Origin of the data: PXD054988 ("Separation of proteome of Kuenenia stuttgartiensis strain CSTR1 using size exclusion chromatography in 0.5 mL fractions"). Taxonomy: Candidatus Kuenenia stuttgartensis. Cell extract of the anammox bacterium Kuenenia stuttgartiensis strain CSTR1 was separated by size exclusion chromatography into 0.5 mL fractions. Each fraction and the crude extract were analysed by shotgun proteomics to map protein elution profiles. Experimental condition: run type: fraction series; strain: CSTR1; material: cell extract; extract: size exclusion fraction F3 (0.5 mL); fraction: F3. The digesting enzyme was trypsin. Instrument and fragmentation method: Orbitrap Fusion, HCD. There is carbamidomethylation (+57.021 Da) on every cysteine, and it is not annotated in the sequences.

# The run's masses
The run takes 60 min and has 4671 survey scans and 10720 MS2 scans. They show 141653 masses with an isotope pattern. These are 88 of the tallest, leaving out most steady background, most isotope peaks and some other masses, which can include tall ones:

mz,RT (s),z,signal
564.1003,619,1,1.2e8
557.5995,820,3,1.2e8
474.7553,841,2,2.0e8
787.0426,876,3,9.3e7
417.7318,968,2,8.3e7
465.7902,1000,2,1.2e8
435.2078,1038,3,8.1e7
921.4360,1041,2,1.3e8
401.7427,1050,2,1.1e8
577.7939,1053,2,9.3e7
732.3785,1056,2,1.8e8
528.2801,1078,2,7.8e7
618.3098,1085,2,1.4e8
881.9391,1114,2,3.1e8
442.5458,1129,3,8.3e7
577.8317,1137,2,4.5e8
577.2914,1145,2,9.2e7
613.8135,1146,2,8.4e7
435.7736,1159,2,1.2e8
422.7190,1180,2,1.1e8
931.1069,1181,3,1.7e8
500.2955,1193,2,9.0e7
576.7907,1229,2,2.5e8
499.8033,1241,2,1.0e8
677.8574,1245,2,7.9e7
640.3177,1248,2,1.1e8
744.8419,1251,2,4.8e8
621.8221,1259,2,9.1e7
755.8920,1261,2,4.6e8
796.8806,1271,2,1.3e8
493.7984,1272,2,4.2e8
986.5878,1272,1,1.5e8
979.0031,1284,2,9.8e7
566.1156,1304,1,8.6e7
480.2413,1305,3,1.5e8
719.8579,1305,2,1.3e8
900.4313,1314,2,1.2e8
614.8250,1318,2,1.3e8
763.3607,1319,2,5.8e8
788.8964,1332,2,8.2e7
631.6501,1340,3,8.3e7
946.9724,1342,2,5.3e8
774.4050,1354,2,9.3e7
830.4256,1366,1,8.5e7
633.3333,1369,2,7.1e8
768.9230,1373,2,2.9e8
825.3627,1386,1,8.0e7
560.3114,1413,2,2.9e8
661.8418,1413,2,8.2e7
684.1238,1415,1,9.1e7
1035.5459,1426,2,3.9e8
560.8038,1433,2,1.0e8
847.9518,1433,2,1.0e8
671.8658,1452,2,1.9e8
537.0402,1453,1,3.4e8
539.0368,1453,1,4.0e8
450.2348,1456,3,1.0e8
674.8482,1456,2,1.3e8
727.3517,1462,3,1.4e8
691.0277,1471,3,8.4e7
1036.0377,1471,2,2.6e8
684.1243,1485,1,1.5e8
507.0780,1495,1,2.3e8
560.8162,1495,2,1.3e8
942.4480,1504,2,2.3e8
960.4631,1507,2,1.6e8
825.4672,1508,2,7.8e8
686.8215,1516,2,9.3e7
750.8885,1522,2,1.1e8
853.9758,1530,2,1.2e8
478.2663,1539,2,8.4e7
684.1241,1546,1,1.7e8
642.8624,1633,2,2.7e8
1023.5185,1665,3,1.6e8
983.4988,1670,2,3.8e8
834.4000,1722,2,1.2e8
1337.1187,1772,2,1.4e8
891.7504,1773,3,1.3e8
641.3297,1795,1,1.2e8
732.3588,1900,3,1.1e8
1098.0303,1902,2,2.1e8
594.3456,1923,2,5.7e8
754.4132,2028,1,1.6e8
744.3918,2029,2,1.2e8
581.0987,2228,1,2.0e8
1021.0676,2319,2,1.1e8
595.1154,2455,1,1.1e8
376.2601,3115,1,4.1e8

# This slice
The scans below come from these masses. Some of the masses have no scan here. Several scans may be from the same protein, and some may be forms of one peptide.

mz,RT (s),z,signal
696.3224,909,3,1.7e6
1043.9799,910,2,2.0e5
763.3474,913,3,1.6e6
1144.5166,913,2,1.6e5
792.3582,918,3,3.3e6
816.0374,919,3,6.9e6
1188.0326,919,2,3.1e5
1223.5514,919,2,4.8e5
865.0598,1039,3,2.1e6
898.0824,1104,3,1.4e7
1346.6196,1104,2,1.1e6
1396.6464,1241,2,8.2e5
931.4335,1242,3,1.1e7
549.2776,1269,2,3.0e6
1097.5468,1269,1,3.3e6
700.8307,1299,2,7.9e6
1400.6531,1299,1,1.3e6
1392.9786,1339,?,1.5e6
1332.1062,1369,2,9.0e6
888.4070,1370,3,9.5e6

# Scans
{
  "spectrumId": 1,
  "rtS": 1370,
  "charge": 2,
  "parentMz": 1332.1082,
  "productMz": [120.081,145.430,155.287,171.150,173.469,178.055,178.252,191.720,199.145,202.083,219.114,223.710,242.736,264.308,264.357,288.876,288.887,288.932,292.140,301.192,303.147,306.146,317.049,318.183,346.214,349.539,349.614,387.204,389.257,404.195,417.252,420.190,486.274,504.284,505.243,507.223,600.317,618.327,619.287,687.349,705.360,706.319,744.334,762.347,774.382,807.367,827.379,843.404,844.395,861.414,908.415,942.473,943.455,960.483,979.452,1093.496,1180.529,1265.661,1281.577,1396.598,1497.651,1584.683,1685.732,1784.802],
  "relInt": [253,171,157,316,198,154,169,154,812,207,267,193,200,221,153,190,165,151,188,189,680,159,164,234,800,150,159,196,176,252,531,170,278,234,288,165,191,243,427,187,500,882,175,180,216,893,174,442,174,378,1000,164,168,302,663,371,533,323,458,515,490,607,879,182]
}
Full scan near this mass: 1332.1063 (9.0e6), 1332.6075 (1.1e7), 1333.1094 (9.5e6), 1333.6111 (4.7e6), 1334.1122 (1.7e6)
Top candidate: VVFASNSSSVTSTDTSNATTSNTTHF
Confidence: 99%
Protein: S-layer protein (KsCSTR_09970, A0A6G7GLF5, Kuenenia stuttgartiensis)
What each peak is:
m/z 303.147: y2
m/z 404.195: y3
m/z 505.243: y4
m/z 619.287: y5
m/z 706.319: y6
m/z 807.367: y7
m/z 908.415: y8
m/z 979.452: y9
m/z 1093.496: y10
m/z 1180.529: y11
m/z 1281.577: y12
m/z 1396.598: y13
m/z 1497.651: y14
m/z 1584.683: y15
m/z 1685.732: y16
m/z 1784.802: y17
m/z 199.145: b2
m/z 346.214: b3
m/z 417.252: b4
m/z 504.284: b5
m/z 618.327: b6
m/z 705.360: b7
m/z 486.274: b5-H2O
m/z 600.317: b6-H2O
m/z 687.349: b7-H2O
m/z 774.382: b8-H2O
m/z 861.414: b9-H2O
m/z 960.483: b10-H2O
m/z 171.150: a2
m/z 389.257: a4
m/z 202.083: internal-SN
m/z 219.114: internal-FA
m/z 306.146: internal-FAS
m/z 318.183: internal-VFA
m/z 420.190: internal-FASN
m/z 120.081: imm(F)

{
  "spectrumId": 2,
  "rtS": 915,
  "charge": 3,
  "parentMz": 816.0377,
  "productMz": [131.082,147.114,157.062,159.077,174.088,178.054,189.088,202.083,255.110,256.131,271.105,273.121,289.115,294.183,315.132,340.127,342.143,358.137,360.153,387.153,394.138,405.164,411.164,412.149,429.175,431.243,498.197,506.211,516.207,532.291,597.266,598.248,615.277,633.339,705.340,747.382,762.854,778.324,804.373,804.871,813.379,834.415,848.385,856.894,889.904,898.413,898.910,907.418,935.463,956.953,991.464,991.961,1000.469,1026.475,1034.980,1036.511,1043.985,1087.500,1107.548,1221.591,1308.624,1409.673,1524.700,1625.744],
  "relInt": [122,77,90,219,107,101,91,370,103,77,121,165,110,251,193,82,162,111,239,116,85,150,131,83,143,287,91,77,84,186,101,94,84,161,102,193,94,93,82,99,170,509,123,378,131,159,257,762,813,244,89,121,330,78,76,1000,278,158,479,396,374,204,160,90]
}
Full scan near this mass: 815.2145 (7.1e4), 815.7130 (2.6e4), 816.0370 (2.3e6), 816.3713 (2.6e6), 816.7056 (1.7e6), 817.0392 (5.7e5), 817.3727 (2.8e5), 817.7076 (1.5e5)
Top candidate: ASNSSSVTSTDTSNATTSNTTHFK
Confidence: 99%
Protein: S-layer protein (KsCSTR_09970, A0A6G7GLF5, Kuenenia stuttgartiensis)
What each peak is:
m/z 147.114: y1
m/z 294.183: y2
m/z 431.243: y3
m/z 532.291: y4
m/z 633.339: y5
m/z 747.382: y6
m/z 834.415: y7
m/z 935.463: y8
m/z 1036.511: y9
m/z 1107.548: y10
m/z 1221.591: y11
m/z 1308.624: y12
m/z 1409.673: y13
m/z 705.340: y13^2
m/z 1524.700: y14
m/z 762.854: y14^2
m/z 1625.744: y15
m/z 813.379: y15^2
m/z 856.894: y16^2
m/z 907.418: y17^2
m/z 956.953: y18^2
m/z 1000.469: y19^2
m/z 1043.985: y20^2
m/z 1087.500: y21^2
m/z 159.077: b2
m/z 273.121: b3
m/z 360.153: b4
m/z 804.373: y15-H2O^2
m/z 804.871: y15-NH3^2
m/z 848.385: y16-NH3^2
m/z 898.413: y17-H2O^2
m/z 898.910: y17-NH3^2
m/z 991.464: y19-H2O^2
m/z 991.961: y19-NH3^2
m/z 1034.980: y20-H2O^2
m/z 255.110: b3-H2O
m/z 342.143: b4-H2O
m/z 429.175: b5-H2O
m/z 516.207: b6-H2O
m/z 615.277: b7-H2O
m/z 131.082: a2
m/z 174.088: internal-SN-CO
m/z 189.088: internal-TS
m/z 202.083: internal-SN
m/z 271.105: internal-SNS-H2O
m/z 289.115: internal-SNS
m/z 405.164: internal-TSTD

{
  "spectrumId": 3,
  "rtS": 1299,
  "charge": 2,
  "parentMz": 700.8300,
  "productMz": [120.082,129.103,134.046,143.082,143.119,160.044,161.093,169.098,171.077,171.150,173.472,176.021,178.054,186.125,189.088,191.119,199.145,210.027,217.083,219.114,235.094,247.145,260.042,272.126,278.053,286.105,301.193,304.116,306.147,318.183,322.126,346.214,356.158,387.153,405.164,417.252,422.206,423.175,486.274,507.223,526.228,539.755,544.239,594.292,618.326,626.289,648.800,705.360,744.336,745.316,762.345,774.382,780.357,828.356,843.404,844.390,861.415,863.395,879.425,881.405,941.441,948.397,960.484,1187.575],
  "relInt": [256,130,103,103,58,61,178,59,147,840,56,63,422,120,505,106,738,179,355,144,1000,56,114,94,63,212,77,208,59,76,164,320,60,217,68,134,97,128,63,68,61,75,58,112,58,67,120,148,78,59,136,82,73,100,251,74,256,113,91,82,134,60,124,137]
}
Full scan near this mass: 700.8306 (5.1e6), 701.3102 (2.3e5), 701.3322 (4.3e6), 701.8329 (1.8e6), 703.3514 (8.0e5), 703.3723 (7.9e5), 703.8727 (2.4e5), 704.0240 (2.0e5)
Relative to scan 1, the neutral mass is about 1262.56 Da lighter. The peaks in common include that scan's b2, b3, b4, b6 and b7. Shifted by that mass: scan 1's y13 to 134.046 (y1 here), y14 to 235.094 (y2 here), y15 to 322.126 (y3 here), y16 to 423.175 (y4 here).
Top candidate: VVFASNSSSVTSTD
Confidence: 99%
Protein: S-layer protein (KsCSTR_09970, A0A6G7GLF5, Kuenenia stuttgartiensis)
What each peak is:
m/z 134.046: y1
m/z 235.094: y2
m/z 322.126: y3
m/z 423.175: y4
m/z 199.145: b2
m/z 346.214: b3
m/z 417.252: b4
m/z 618.326: b6
m/z 705.360: b7
m/z 879.425: b9
m/z 217.083: y2-H2O
m/z 304.116: y3-H2O
m/z 405.164: y4-H2O
m/z 486.274: b5-H2O
m/z 774.382: b8-H2O
m/z 861.415: b9-H2O
m/z 960.484: b10-H2O
m/z 171.150: a2
m/z 161.093: internal-TS-CO
m/z 171.077: internal-TS-H2O
m/z 189.088: internal-TS
m/z 191.119: internal-FA-CO
m/z 219.114: internal-FA
m/z 247.145: internal-VF
m/z 306.147: internal-FAS
m/z 318.183: internal-VFA
m/z 120.082: imm(F)

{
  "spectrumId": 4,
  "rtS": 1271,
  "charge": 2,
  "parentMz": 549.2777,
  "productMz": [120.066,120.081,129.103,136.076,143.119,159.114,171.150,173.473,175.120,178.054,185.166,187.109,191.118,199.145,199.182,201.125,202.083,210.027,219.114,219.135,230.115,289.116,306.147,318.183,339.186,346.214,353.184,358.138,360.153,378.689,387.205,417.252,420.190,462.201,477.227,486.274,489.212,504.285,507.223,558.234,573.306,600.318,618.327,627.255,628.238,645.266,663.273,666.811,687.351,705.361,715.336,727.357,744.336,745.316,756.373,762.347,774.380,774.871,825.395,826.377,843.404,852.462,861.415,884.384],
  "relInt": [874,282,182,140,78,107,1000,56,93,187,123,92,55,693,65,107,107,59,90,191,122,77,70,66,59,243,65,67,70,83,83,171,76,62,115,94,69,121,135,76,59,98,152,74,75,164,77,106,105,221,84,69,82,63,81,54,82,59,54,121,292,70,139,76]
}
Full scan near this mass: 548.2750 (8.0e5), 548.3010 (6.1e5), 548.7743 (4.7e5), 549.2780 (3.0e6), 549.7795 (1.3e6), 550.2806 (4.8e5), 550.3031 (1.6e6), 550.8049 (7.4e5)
Relative to scan 3, the neutral mass is about 303.10 Da lighter. The peaks in common include scan 3's b2, b3, b4, b6 and b7. Moved by the same mass: scan 3's y4 to 120.066 (y1 here).
Top candidate: VVFASNSSSVT
Confidence: 99%
Protein: S-layer protein (KsCSTR_09970, A0A6G7GLF5, Kuenenia stuttgartiensis)
What each peak is:
m/z 120.066: y1
m/z 219.135: y2
m/z 199.145: b2
m/z 346.214: b3
m/z 417.252: b4
m/z 504.285: b5
m/z 618.327: b6
m/z 705.361: b7
m/z 201.125: y2-H2O
m/z 486.274: b5-H2O
m/z 600.318: b6-H2O
m/z 687.351: b7-H2O
m/z 774.380: b8-H2O
m/z 861.415: b9-H2O
m/z 171.150: a2
m/z 159.114: internal-SV-CO
m/z 187.109: internal-SV
m/z 191.118: internal-FA-CO
m/z 202.083: internal-SN
m/z 219.114: internal-FA
m/z 289.116: internal-SNS
m/z 306.147: internal-FAS
m/z 318.183: internal-VFA
m/z 360.153: internal-ASNS
m/z 420.190: internal-FASN
m/z 120.081: imm(F)

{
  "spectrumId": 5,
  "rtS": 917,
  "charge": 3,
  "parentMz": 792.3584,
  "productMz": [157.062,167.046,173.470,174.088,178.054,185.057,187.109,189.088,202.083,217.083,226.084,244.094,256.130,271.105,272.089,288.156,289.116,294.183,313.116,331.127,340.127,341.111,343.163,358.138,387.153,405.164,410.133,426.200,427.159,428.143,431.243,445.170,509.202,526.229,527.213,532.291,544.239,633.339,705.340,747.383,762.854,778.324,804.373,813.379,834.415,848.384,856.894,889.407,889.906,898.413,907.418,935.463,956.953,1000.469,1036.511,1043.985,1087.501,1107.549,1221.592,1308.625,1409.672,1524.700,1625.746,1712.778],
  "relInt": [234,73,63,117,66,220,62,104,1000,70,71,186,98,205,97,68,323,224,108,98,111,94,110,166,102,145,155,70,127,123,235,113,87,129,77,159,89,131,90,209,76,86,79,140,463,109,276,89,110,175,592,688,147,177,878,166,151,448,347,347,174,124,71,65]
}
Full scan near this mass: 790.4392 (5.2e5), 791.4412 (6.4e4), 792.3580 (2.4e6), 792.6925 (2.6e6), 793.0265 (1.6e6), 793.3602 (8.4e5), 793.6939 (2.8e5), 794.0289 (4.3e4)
Relative to scan 2, this peptide measures about 71.04 Da lighter. The two peak together, so the shorter may have broken off the longer in the ion source. The peaks in common include scan 2's y15, y15^2, y16^2, y17^2, y18^2, y19^2, y20^2 and y21^2. Shifted by that mass: scan 2's b3 to 202.083 (b2 here), b4 to 289.116 (b3 here).
Top candidate: SNSSSVTSTDTSNATTSNTTHFK
Confidence: 99%
Protein: S-layer protein (KsCSTR_09970, A0A6G7GLF5, Kuenenia stuttgartiensis)
What each peak is:
m/z 294.183: y2
m/z 431.243: y3
m/z 532.291: y4
m/z 633.339: y5
m/z 747.383: y6
m/z 834.415: y7
m/z 935.463: y8
m/z 1036.511: y9
m/z 1107.549: y10
m/z 1221.592: y11
m/z 1308.625: y12
m/z 1409.672: y13
m/z 705.340: y13^2
m/z 1524.700: y14
m/z 762.854: y14^2
m/z 1625.746: y15
m/z 813.379: y15^2
m/z 1712.778: y16
m/z 856.894: y16^2
m/z 907.418: y17^2
m/z 956.953: y18^2
m/z 1000.469: y19^2
m/z 1043.985: y20^2
m/z 1087.501: y21^2
m/z 202.083: b2
m/z 289.116: b3
m/z 804.373: y15-H2O^2
m/z 848.384: y16-NH3^2
m/z 898.413: y17-H2O^2
m/z 185.057: b2-NH3
m/z 271.105: b3-H2O
m/z 272.089: b3-NH3
m/z 358.138: b4-H2O
m/z 445.170: b5-H2O
m/z 544.239: b6-H2O
m/z 174.088: a2
m/z 187.109: internal-SV
m/z 189.088: internal-TS
m/z 217.083: internal-TD
m/z 288.156: internal-SVT
m/z 405.164: internal-TSTD

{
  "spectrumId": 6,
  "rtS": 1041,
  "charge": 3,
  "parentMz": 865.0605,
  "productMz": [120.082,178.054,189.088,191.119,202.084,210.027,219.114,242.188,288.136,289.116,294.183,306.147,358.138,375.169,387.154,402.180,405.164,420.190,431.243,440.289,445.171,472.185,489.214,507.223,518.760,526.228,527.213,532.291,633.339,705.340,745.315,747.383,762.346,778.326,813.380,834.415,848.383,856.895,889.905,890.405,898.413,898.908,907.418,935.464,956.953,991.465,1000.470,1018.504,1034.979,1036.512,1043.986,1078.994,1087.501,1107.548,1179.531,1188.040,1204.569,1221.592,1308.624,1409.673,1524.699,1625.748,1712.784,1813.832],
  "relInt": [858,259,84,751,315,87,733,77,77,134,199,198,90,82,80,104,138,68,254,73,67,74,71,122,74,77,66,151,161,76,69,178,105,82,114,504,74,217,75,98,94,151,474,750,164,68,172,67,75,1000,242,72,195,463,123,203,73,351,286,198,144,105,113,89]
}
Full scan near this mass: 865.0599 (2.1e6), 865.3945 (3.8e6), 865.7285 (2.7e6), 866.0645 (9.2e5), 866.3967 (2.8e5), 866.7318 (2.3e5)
Relative to scan 2, the neutral mass is about 147.07 Da heavier. The peaks in common include scan 2's y15, y15^2, y16^2, y17^2, y18^2, y19^2, y20^2 and y21^2. Shifted by that mass: that scan's b2 to 306.147 (b3 here), b3 to 420.190 (b4 here), b4 to 507.223 (b5 here).
Top candidate: FASNSSSVTSTDTSNATTSNTTHFK
Confidence: 99%
Protein: S-layer protein (KsCSTR_09970, A0A6G7GLF5, Kuenenia stuttgartiensis)
What each peak is:
m/z 294.183: y2
m/z 431.243: y3
m/z 532.291: y4
m/z 633.339: y5
m/z 747.383: y6
m/z 834.415: y7
m/z 935.464: y8
m/z 1036.512: y9
m/z 518.760: y9^2
m/z 1107.548: y10
m/z 1221.592: y11
m/z 1308.624: y12
m/z 1409.673: y13
m/z 705.340: y13^2
m/z 1524.699: y14
m/z 1625.748: y15
m/z 813.380: y15^2
m/z 1712.784: y16
m/z 856.895: y16^2
m/z 1813.832: y17
m/z 907.418: y17^2
m/z 956.953: y18^2
m/z 1000.470: y19^2
m/z 1043.986: y20^2
m/z 1087.501: y21^2
m/z 1188.040: y23^2
m/z 219.114: b2
m/z 306.147: b3
m/z 420.190: b4
m/z 507.223: b5
m/z 1018.504: y9-H2O
m/z 1204.569: y11-NH3
m/z 848.383: y16-NH3^2
m/z 898.413: y17-H2O^2
m/z 898.908: y17-NH3^2
m/z 991.465: y19-H2O^2
m/z 1034.979: y20-H2O^2
m/z 1078.994: y21-NH3^2
m/z 1179.531: y23-NH3^2
m/z 288.136: b3-H2O
m/z 402.180: b4-H2O
m/z 489.214: b5-H2O
m/z 762.346: b8-H2O
m/z 191.119: a2
m/z 189.088: internal-TS
m/z 202.084: internal-SN
m/z 289.116: internal-SNS
m/z 405.164: internal-TSTD
m/z 120.082: imm(F)

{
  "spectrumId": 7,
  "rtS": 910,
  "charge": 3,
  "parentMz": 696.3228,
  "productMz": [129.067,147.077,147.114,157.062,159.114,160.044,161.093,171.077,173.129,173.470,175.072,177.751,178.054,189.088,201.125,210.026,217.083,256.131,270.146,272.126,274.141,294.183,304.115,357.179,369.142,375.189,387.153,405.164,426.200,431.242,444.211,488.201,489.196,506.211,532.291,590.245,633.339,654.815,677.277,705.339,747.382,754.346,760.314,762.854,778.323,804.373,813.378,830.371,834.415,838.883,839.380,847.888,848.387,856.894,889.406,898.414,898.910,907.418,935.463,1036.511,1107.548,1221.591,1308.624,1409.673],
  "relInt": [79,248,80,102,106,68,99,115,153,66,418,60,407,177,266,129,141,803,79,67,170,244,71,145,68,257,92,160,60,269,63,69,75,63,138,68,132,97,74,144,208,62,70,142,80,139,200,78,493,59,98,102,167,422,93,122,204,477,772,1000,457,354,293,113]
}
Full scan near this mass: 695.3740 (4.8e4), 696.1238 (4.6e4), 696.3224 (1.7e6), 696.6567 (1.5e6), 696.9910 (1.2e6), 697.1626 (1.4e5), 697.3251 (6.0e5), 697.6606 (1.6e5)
Relative to scan 5, this peptide measures about 288.11 Da lighter. Shared peaks include scan 5's y11, y12, y13, y13^2, y14^2, y15^2, y16^2 and y17^2.
Top candidate: SSVTSTDTSNATTSNTTHFK
Confidence: 99%
Protein: S-layer protein (KsCSTR_09970, A0A6G7GLF5, Kuenenia stuttgartiensis)
What each peak is:
m/z 147.114: y1
m/z 294.183: y2
m/z 431.242: y3
m/z 532.291: y4
m/z 633.339: y5
m/z 747.382: y6
m/z 834.415: y7
m/z 935.463: y8
m/z 1036.511: y9
m/z 1107.548: y10
m/z 1221.591: y11
m/z 1308.624: y12
m/z 654.815: y12^2
m/z 1409.673: y13
m/z 705.339: y13^2
m/z 762.854: y14^2
m/z 813.378: y15^2
m/z 856.894: y16^2
m/z 907.418: y17^2
m/z 175.072: b2
m/z 274.141: b3
m/z 375.189: b4
m/z 754.346: y14-NH3^2
m/z 804.373: y15-H2O^2
m/z 847.888: y16-H2O^2
m/z 848.387: y16-NH3^2
m/z 898.414: y17-H2O^2
m/z 898.910: y17-NH3^2
m/z 157.062: b2-H2O
m/z 256.131: b3-H2O
m/z 357.179: b4-H2O
m/z 444.211: b5-H2O
m/z 147.077: a2
m/z 161.093: internal-TS-CO
m/z 171.077: internal-TS-H2O
m/z 173.129: internal-VT-CO
m/z 189.088: internal-TS
m/z 201.125: internal-VT
m/z 217.083: internal-TD
m/z 304.115: internal-STD
m/z 405.164: internal-TSTD

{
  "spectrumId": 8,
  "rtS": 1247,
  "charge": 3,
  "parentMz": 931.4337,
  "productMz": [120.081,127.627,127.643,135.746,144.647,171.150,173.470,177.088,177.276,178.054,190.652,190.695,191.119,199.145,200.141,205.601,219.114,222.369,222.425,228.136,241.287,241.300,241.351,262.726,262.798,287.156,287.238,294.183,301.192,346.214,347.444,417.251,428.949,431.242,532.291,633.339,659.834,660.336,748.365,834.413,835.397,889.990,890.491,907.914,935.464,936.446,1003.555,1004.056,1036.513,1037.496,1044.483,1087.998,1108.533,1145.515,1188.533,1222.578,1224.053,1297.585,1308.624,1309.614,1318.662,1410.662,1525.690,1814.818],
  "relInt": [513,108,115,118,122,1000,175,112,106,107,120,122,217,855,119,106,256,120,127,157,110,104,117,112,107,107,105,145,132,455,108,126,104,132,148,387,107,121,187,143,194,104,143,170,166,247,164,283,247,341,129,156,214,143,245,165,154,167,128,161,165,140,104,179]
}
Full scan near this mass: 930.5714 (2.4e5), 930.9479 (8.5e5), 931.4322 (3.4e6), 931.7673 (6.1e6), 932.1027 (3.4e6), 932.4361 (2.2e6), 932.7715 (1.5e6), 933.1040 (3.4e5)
Compared with scan 1, this peptide measures about 129.08 Da heavier. Shared peaks include scan 1's b2, b3 and b4. Shifted by that mass: that scan's y5 to 748.365 (y6 here), y6 to 835.397 (y7 here), y7 to 936.446 (y8 here), y8 to 1037.496 (y9 here), y9 to 1108.533 (y10 here).
Top candidate: VVFASNSSSVTSTDTSNATTSN[+0.9840]TTHFK
Confidence: 98%
Protein: S-layer protein (KsCSTR_09970, A0A6G7GLF5, Kuenenia stuttgartiensis)
What each peak is:
m/z 294.183: y2
m/z 431.242: y3
m/z 532.291: y4
m/z 633.339: y5
m/z 748.365: y6
m/z 835.397: y7
m/z 936.446: y8
m/z 1037.496: y9
m/z 1108.533: y10
m/z 1222.578: y11
m/z 1309.614: y12
m/z 1410.662: y13
m/z 1525.690: y14
m/z 1814.818: y17
m/z 907.914: y17^2
m/z 1044.483: y20^2
m/z 1087.998: y21^2
m/z 1188.533: y23^2
m/z 1224.053: y24^2
m/z 1297.585: y25^2
m/z 199.145: b2
m/z 346.214: b3
m/z 417.251: b4
m/z 171.150: a2
m/z 191.119: internal-FA-CO
m/z 219.114: internal-FA
m/z 120.081: imm(F)

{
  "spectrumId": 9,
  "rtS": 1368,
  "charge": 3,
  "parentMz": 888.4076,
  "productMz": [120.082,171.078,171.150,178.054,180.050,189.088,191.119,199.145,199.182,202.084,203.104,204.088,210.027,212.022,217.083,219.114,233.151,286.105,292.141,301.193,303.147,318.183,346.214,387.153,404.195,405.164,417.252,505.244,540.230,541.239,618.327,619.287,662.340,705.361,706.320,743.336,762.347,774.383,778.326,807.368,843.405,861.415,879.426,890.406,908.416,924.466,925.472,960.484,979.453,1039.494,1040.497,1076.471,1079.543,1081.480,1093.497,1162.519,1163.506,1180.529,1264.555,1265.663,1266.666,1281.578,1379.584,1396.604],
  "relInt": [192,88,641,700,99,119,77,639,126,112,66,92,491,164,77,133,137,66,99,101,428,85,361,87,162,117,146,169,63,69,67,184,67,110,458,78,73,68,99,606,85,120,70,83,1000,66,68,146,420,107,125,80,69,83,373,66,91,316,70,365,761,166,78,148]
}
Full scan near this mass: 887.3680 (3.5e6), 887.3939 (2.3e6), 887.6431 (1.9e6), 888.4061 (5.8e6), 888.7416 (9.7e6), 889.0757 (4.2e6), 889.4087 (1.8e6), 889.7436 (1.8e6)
The same neutral mass as scan 1, at another charge and at about the same time. The peaks in common include scan 1's y6, y7, y8, y9, y10, y11, y12 and y13.
Top candidate: VVFASNSSSVTSTDTSNATTSNTTHF
Confidence: 99%
Protein: S-layer protein (KsCSTR_09970, A0A6G7GLF5, Kuenenia stuttgartiensis)
What each peak is:
m/z 303.147: y2
m/z 404.195: y3
m/z 505.244: y4
m/z 619.287: y5
m/z 706.320: y6
m/z 807.368: y7
m/z 908.416: y8
m/z 979.453: y9
m/z 1093.497: y10
m/z 1180.529: y11
m/z 1281.578: y12
m/z 1396.604: y13
m/z 199.145: b2
m/z 346.214: b3
m/z 417.252: b4
m/z 618.327: b6
m/z 705.361: b7
m/z 879.426: b9
m/z 1079.543: b11
m/z 890.406: y8-H2O
m/z 1076.471: y10-NH3
m/z 1162.519: y11-H2O
m/z 1163.506: y11-NH3
m/z 1264.555: y12-NH3
m/z 1379.584: y13-NH3
m/z 774.383: b8-H2O
m/z 861.415: b9-H2O
m/z 960.484: b10-H2O
m/z 171.150: a2
m/z 171.078: internal-TS-H2O
m/z 189.088: internal-TS
m/z 191.119: internal-FA-CO
m/z 202.084: internal-SN
m/z 203.104: internal-TT
m/z 217.083: internal-TD
m/z 219.114: internal-FA
m/z 318.183: internal-VFA
m/z 405.164: internal-TSTD
m/z 120.082: imm(F)

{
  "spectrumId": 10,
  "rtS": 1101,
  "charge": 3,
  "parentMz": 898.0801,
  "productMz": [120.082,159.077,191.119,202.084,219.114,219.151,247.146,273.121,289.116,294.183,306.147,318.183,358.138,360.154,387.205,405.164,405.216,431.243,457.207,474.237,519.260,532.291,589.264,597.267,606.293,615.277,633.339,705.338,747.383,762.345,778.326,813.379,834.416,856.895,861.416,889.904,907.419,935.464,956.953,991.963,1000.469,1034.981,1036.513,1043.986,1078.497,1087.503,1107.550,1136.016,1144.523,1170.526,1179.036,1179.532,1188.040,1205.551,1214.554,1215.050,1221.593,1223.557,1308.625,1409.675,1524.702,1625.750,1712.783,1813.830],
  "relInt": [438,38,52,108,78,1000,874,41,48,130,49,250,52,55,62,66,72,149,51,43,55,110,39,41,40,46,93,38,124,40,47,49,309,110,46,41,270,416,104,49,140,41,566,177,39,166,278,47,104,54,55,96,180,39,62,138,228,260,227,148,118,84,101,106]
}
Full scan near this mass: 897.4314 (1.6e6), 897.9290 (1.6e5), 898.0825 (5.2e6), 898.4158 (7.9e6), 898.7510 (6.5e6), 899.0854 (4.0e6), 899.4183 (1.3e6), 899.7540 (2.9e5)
Against scan 6, the neutral mass is about 99.06 Da heavier. The peaks in common include scan 6's y16^2, y17, y17^2, y18^2, y19^2, y20^2, y21^2 and y23^2. Moved by the same mass: scan 6's b3 to 405.216 (b4 here), b4 to 519.260 (b5 here), b5 to 606.293 (b6 here).
Top candidate: VFASNSSSVTSTDTSNATTSNTTHFK
Confidence: 99%
Protein: S-layer protein (KsCSTR_09970, A0A6G7GLF5, Kuenenia stuttgartiensis)
What each peak is:
m/z 294.183: y2
m/z 431.243: y3
m/z 532.291: y4
m/z 633.339: y5
m/z 747.383: y6
m/z 834.416: y7
m/z 935.464: y8
m/z 1036.513: y9
m/z 1107.550: y10
m/z 1221.593: y11
m/z 1308.625: y12
m/z 1409.675: y13
m/z 705.338: y13^2
m/z 1524.702: y14
m/z 1625.750: y15
m/z 813.379: y15^2
m/z 1712.783: y16
m/z 856.895: y16^2
m/z 1813.830: y17
m/z 907.419: y17^2
m/z 956.953: y18^2
m/z 1000.469: y19^2
m/z 1043.986: y20^2
m/z 1087.503: y21^2
m/z 1144.523: y22^2
m/z 1188.040: y23^2
m/z 1223.557: y24^2
m/z 247.146: b2
m/z 318.183: b3
m/z 405.216: b4
m/z 519.260: b5
m/z 606.293: b6
m/z 991.963: y19-NH3^2
m/z 1034.981: y20-H2O^2
m/z 1078.497: y21-H2O^2
m/z 1136.016: y22-NH3^2
m/z 1179.036: y23-H2O^2
m/z 1179.532: y23-NH3^2
m/z 1214.554: y24-H2O^2
m/z 1215.050: y24-NH3^2
m/z 387.205: b4-H2O
m/z 589.264: b6-NH3
m/z 762.345: b8-H2O
m/z 861.416: b9-H2O
m/z 219.151: a2
m/z 159.077: internal-AS
m/z 191.119: internal-FA-CO
m/z 202.084: internal-SN
m/z 219.114: internal-FA
m/z 273.121: internal-ASN
m/z 289.116: internal-SNS
m/z 306.147: internal-FAS
m/z 360.154: internal-ASNS
m/z 405.164: internal-TSTD
m/z 120.082: imm(F)

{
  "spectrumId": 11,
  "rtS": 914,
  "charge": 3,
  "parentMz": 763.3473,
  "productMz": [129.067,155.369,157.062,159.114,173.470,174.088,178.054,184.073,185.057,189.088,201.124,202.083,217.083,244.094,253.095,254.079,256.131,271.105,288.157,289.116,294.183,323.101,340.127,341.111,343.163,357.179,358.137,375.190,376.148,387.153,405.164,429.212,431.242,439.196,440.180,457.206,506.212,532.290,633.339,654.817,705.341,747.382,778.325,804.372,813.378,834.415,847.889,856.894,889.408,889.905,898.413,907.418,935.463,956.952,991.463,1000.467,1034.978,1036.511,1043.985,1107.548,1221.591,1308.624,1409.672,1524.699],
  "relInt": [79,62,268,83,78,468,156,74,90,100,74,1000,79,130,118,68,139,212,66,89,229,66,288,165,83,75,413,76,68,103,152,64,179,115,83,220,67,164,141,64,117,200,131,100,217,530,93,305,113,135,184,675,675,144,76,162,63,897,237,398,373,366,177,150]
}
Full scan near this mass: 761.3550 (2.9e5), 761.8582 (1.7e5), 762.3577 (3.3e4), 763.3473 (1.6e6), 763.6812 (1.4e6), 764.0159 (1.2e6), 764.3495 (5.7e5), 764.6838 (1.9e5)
Compared with scan 5, the neutral mass is about 87.03 Da lighter. Recurring here: that scan's y13^2, y14, y15^2, y16^2, y17^2, y18^2, y19^2 and y20^2. Shifted by that mass: that scan's b3 to 202.083 (b2 here).
Top candidate: NSSSVTSTDTSNATTSNTTHFK
Confidence: 99%
Protein: S-layer protein (KsCSTR_09970, A0A6G7GLF5, Kuenenia stuttgartiensis)
What each peak is:
m/z 294.183: y2
m/z 431.242: y3
m/z 532.290: y4
m/z 633.339: y5
m/z 747.382: y6
m/z 834.415: y7
m/z 935.463: y8
m/z 1036.511: y9
m/z 1107.548: y10
m/z 1221.591: y11
m/z 1308.624: y12
m/z 654.817: y12^2
m/z 1409.672: y13
m/z 705.341: y13^2
m/z 1524.699: y14
m/z 813.378: y15^2
m/z 856.894: y16^2
m/z 907.418: y17^2
m/z 956.952: y18^2
m/z 1000.467: y19^2
m/z 1043.985: y20^2
m/z 202.083: b2
m/z 289.116: b3
m/z 376.148: b4
m/z 804.372: y15-H2O^2
m/z 847.889: y16-H2O^2
m/z 898.413: y17-H2O^2
m/z 991.463: y19-H2O^2
m/z 1034.978: y20-H2O^2
m/z 184.073: b2-H2O
m/z 185.057: b2-NH3
m/z 271.105: b3-H2O
m/z 358.137: b4-H2O
m/z 457.206: b5-H2O
m/z 174.088: a2
m/z 189.088: internal-TS
m/z 201.124: internal-VT
m/z 217.083: internal-TD
m/z 288.157: internal-SVT
m/z 375.190: internal-SSVT
m/z 405.164: internal-TSTD

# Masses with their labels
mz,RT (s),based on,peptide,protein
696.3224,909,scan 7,SSVTSTDTSNATTSNTTHFK,S-layer protein (A0A6G7GLF5)
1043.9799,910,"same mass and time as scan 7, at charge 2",SSVTSTDTSNATTSNTTHFK,S-layer protein (A0A6G7GLF5)
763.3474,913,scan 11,NSSSVTSTDTSNATTSNTTHFK,S-layer protein (A0A6G7GLF5)
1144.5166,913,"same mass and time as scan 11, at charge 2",NSSSVTSTDTSNATTSNTTHFK,S-layer protein (A0A6G7GLF5)
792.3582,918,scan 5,SNSSSVTSTDTSNATTSNTTHFK,S-layer protein (A0A6G7GLF5)
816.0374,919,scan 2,ASNSSSVTSTDTSNATTSNTTHFK,S-layer protein (A0A6G7GLF5)
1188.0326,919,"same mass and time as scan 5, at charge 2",SNSSSVTSTDTSNATTSNTTHFK,S-layer protein (A0A6G7GLF5)
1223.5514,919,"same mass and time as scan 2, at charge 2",ASNSSSVTSTDTSNATTSNTTHFK,S-layer protein (A0A6G7GLF5)
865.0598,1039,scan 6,FASNSSSVTSTDTSNATTSNTTHFK,S-layer protein (A0A6G7GLF5)
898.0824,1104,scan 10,VFASNSSSVTSTDTSNATTSNTTHFK,S-layer protein (A0A6G7GLF5)
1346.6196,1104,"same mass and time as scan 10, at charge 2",VFASNSSSVTSTDTSNATTSNTTHFK,S-layer protein (A0A6G7GLF5)
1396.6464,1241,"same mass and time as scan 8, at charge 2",VVFASNSSSVTSTDTSNATTSN[+0.9840]TTHFK,S-layer protein (A0A6G7GLF5)
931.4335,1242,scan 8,VVFASNSSSVTSTDTSNATTSN[+0.9840]TTHFK,S-layer protein (A0A6G7GLF5)
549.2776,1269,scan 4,VVFASNSSSVT,S-layer protein (A0A6G7GLF5)
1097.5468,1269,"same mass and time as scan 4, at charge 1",VVFASNSSSVT,S-layer protein (A0A6G7GLF5)
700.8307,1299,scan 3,VVFASNSSSVTSTD,S-layer protein (A0A6G7GLF5)
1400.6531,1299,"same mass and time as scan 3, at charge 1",VVFASNSSSVTSTD,S-layer protein (A0A6G7GLF5)
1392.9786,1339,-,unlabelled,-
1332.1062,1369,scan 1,VVFASNSSSVTSTDTSNATTSNTTHF,S-layer protein (A0A6G7GLF5)
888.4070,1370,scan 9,VVFASNSSSVTSTDTSNATTSNTTHF,S-layer protein (A0A6G7GLF5)

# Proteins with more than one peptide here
- Scans 1, 2, 3, 4, 5, 6, 7, 8, 9, 10 and 11: 10 peptides of S-layer protein (KsCSTR_09970, A0A6G7GLF5, Kuenenia stuttgartiensis). These scans cover residues 932-958 of its 1563 residues.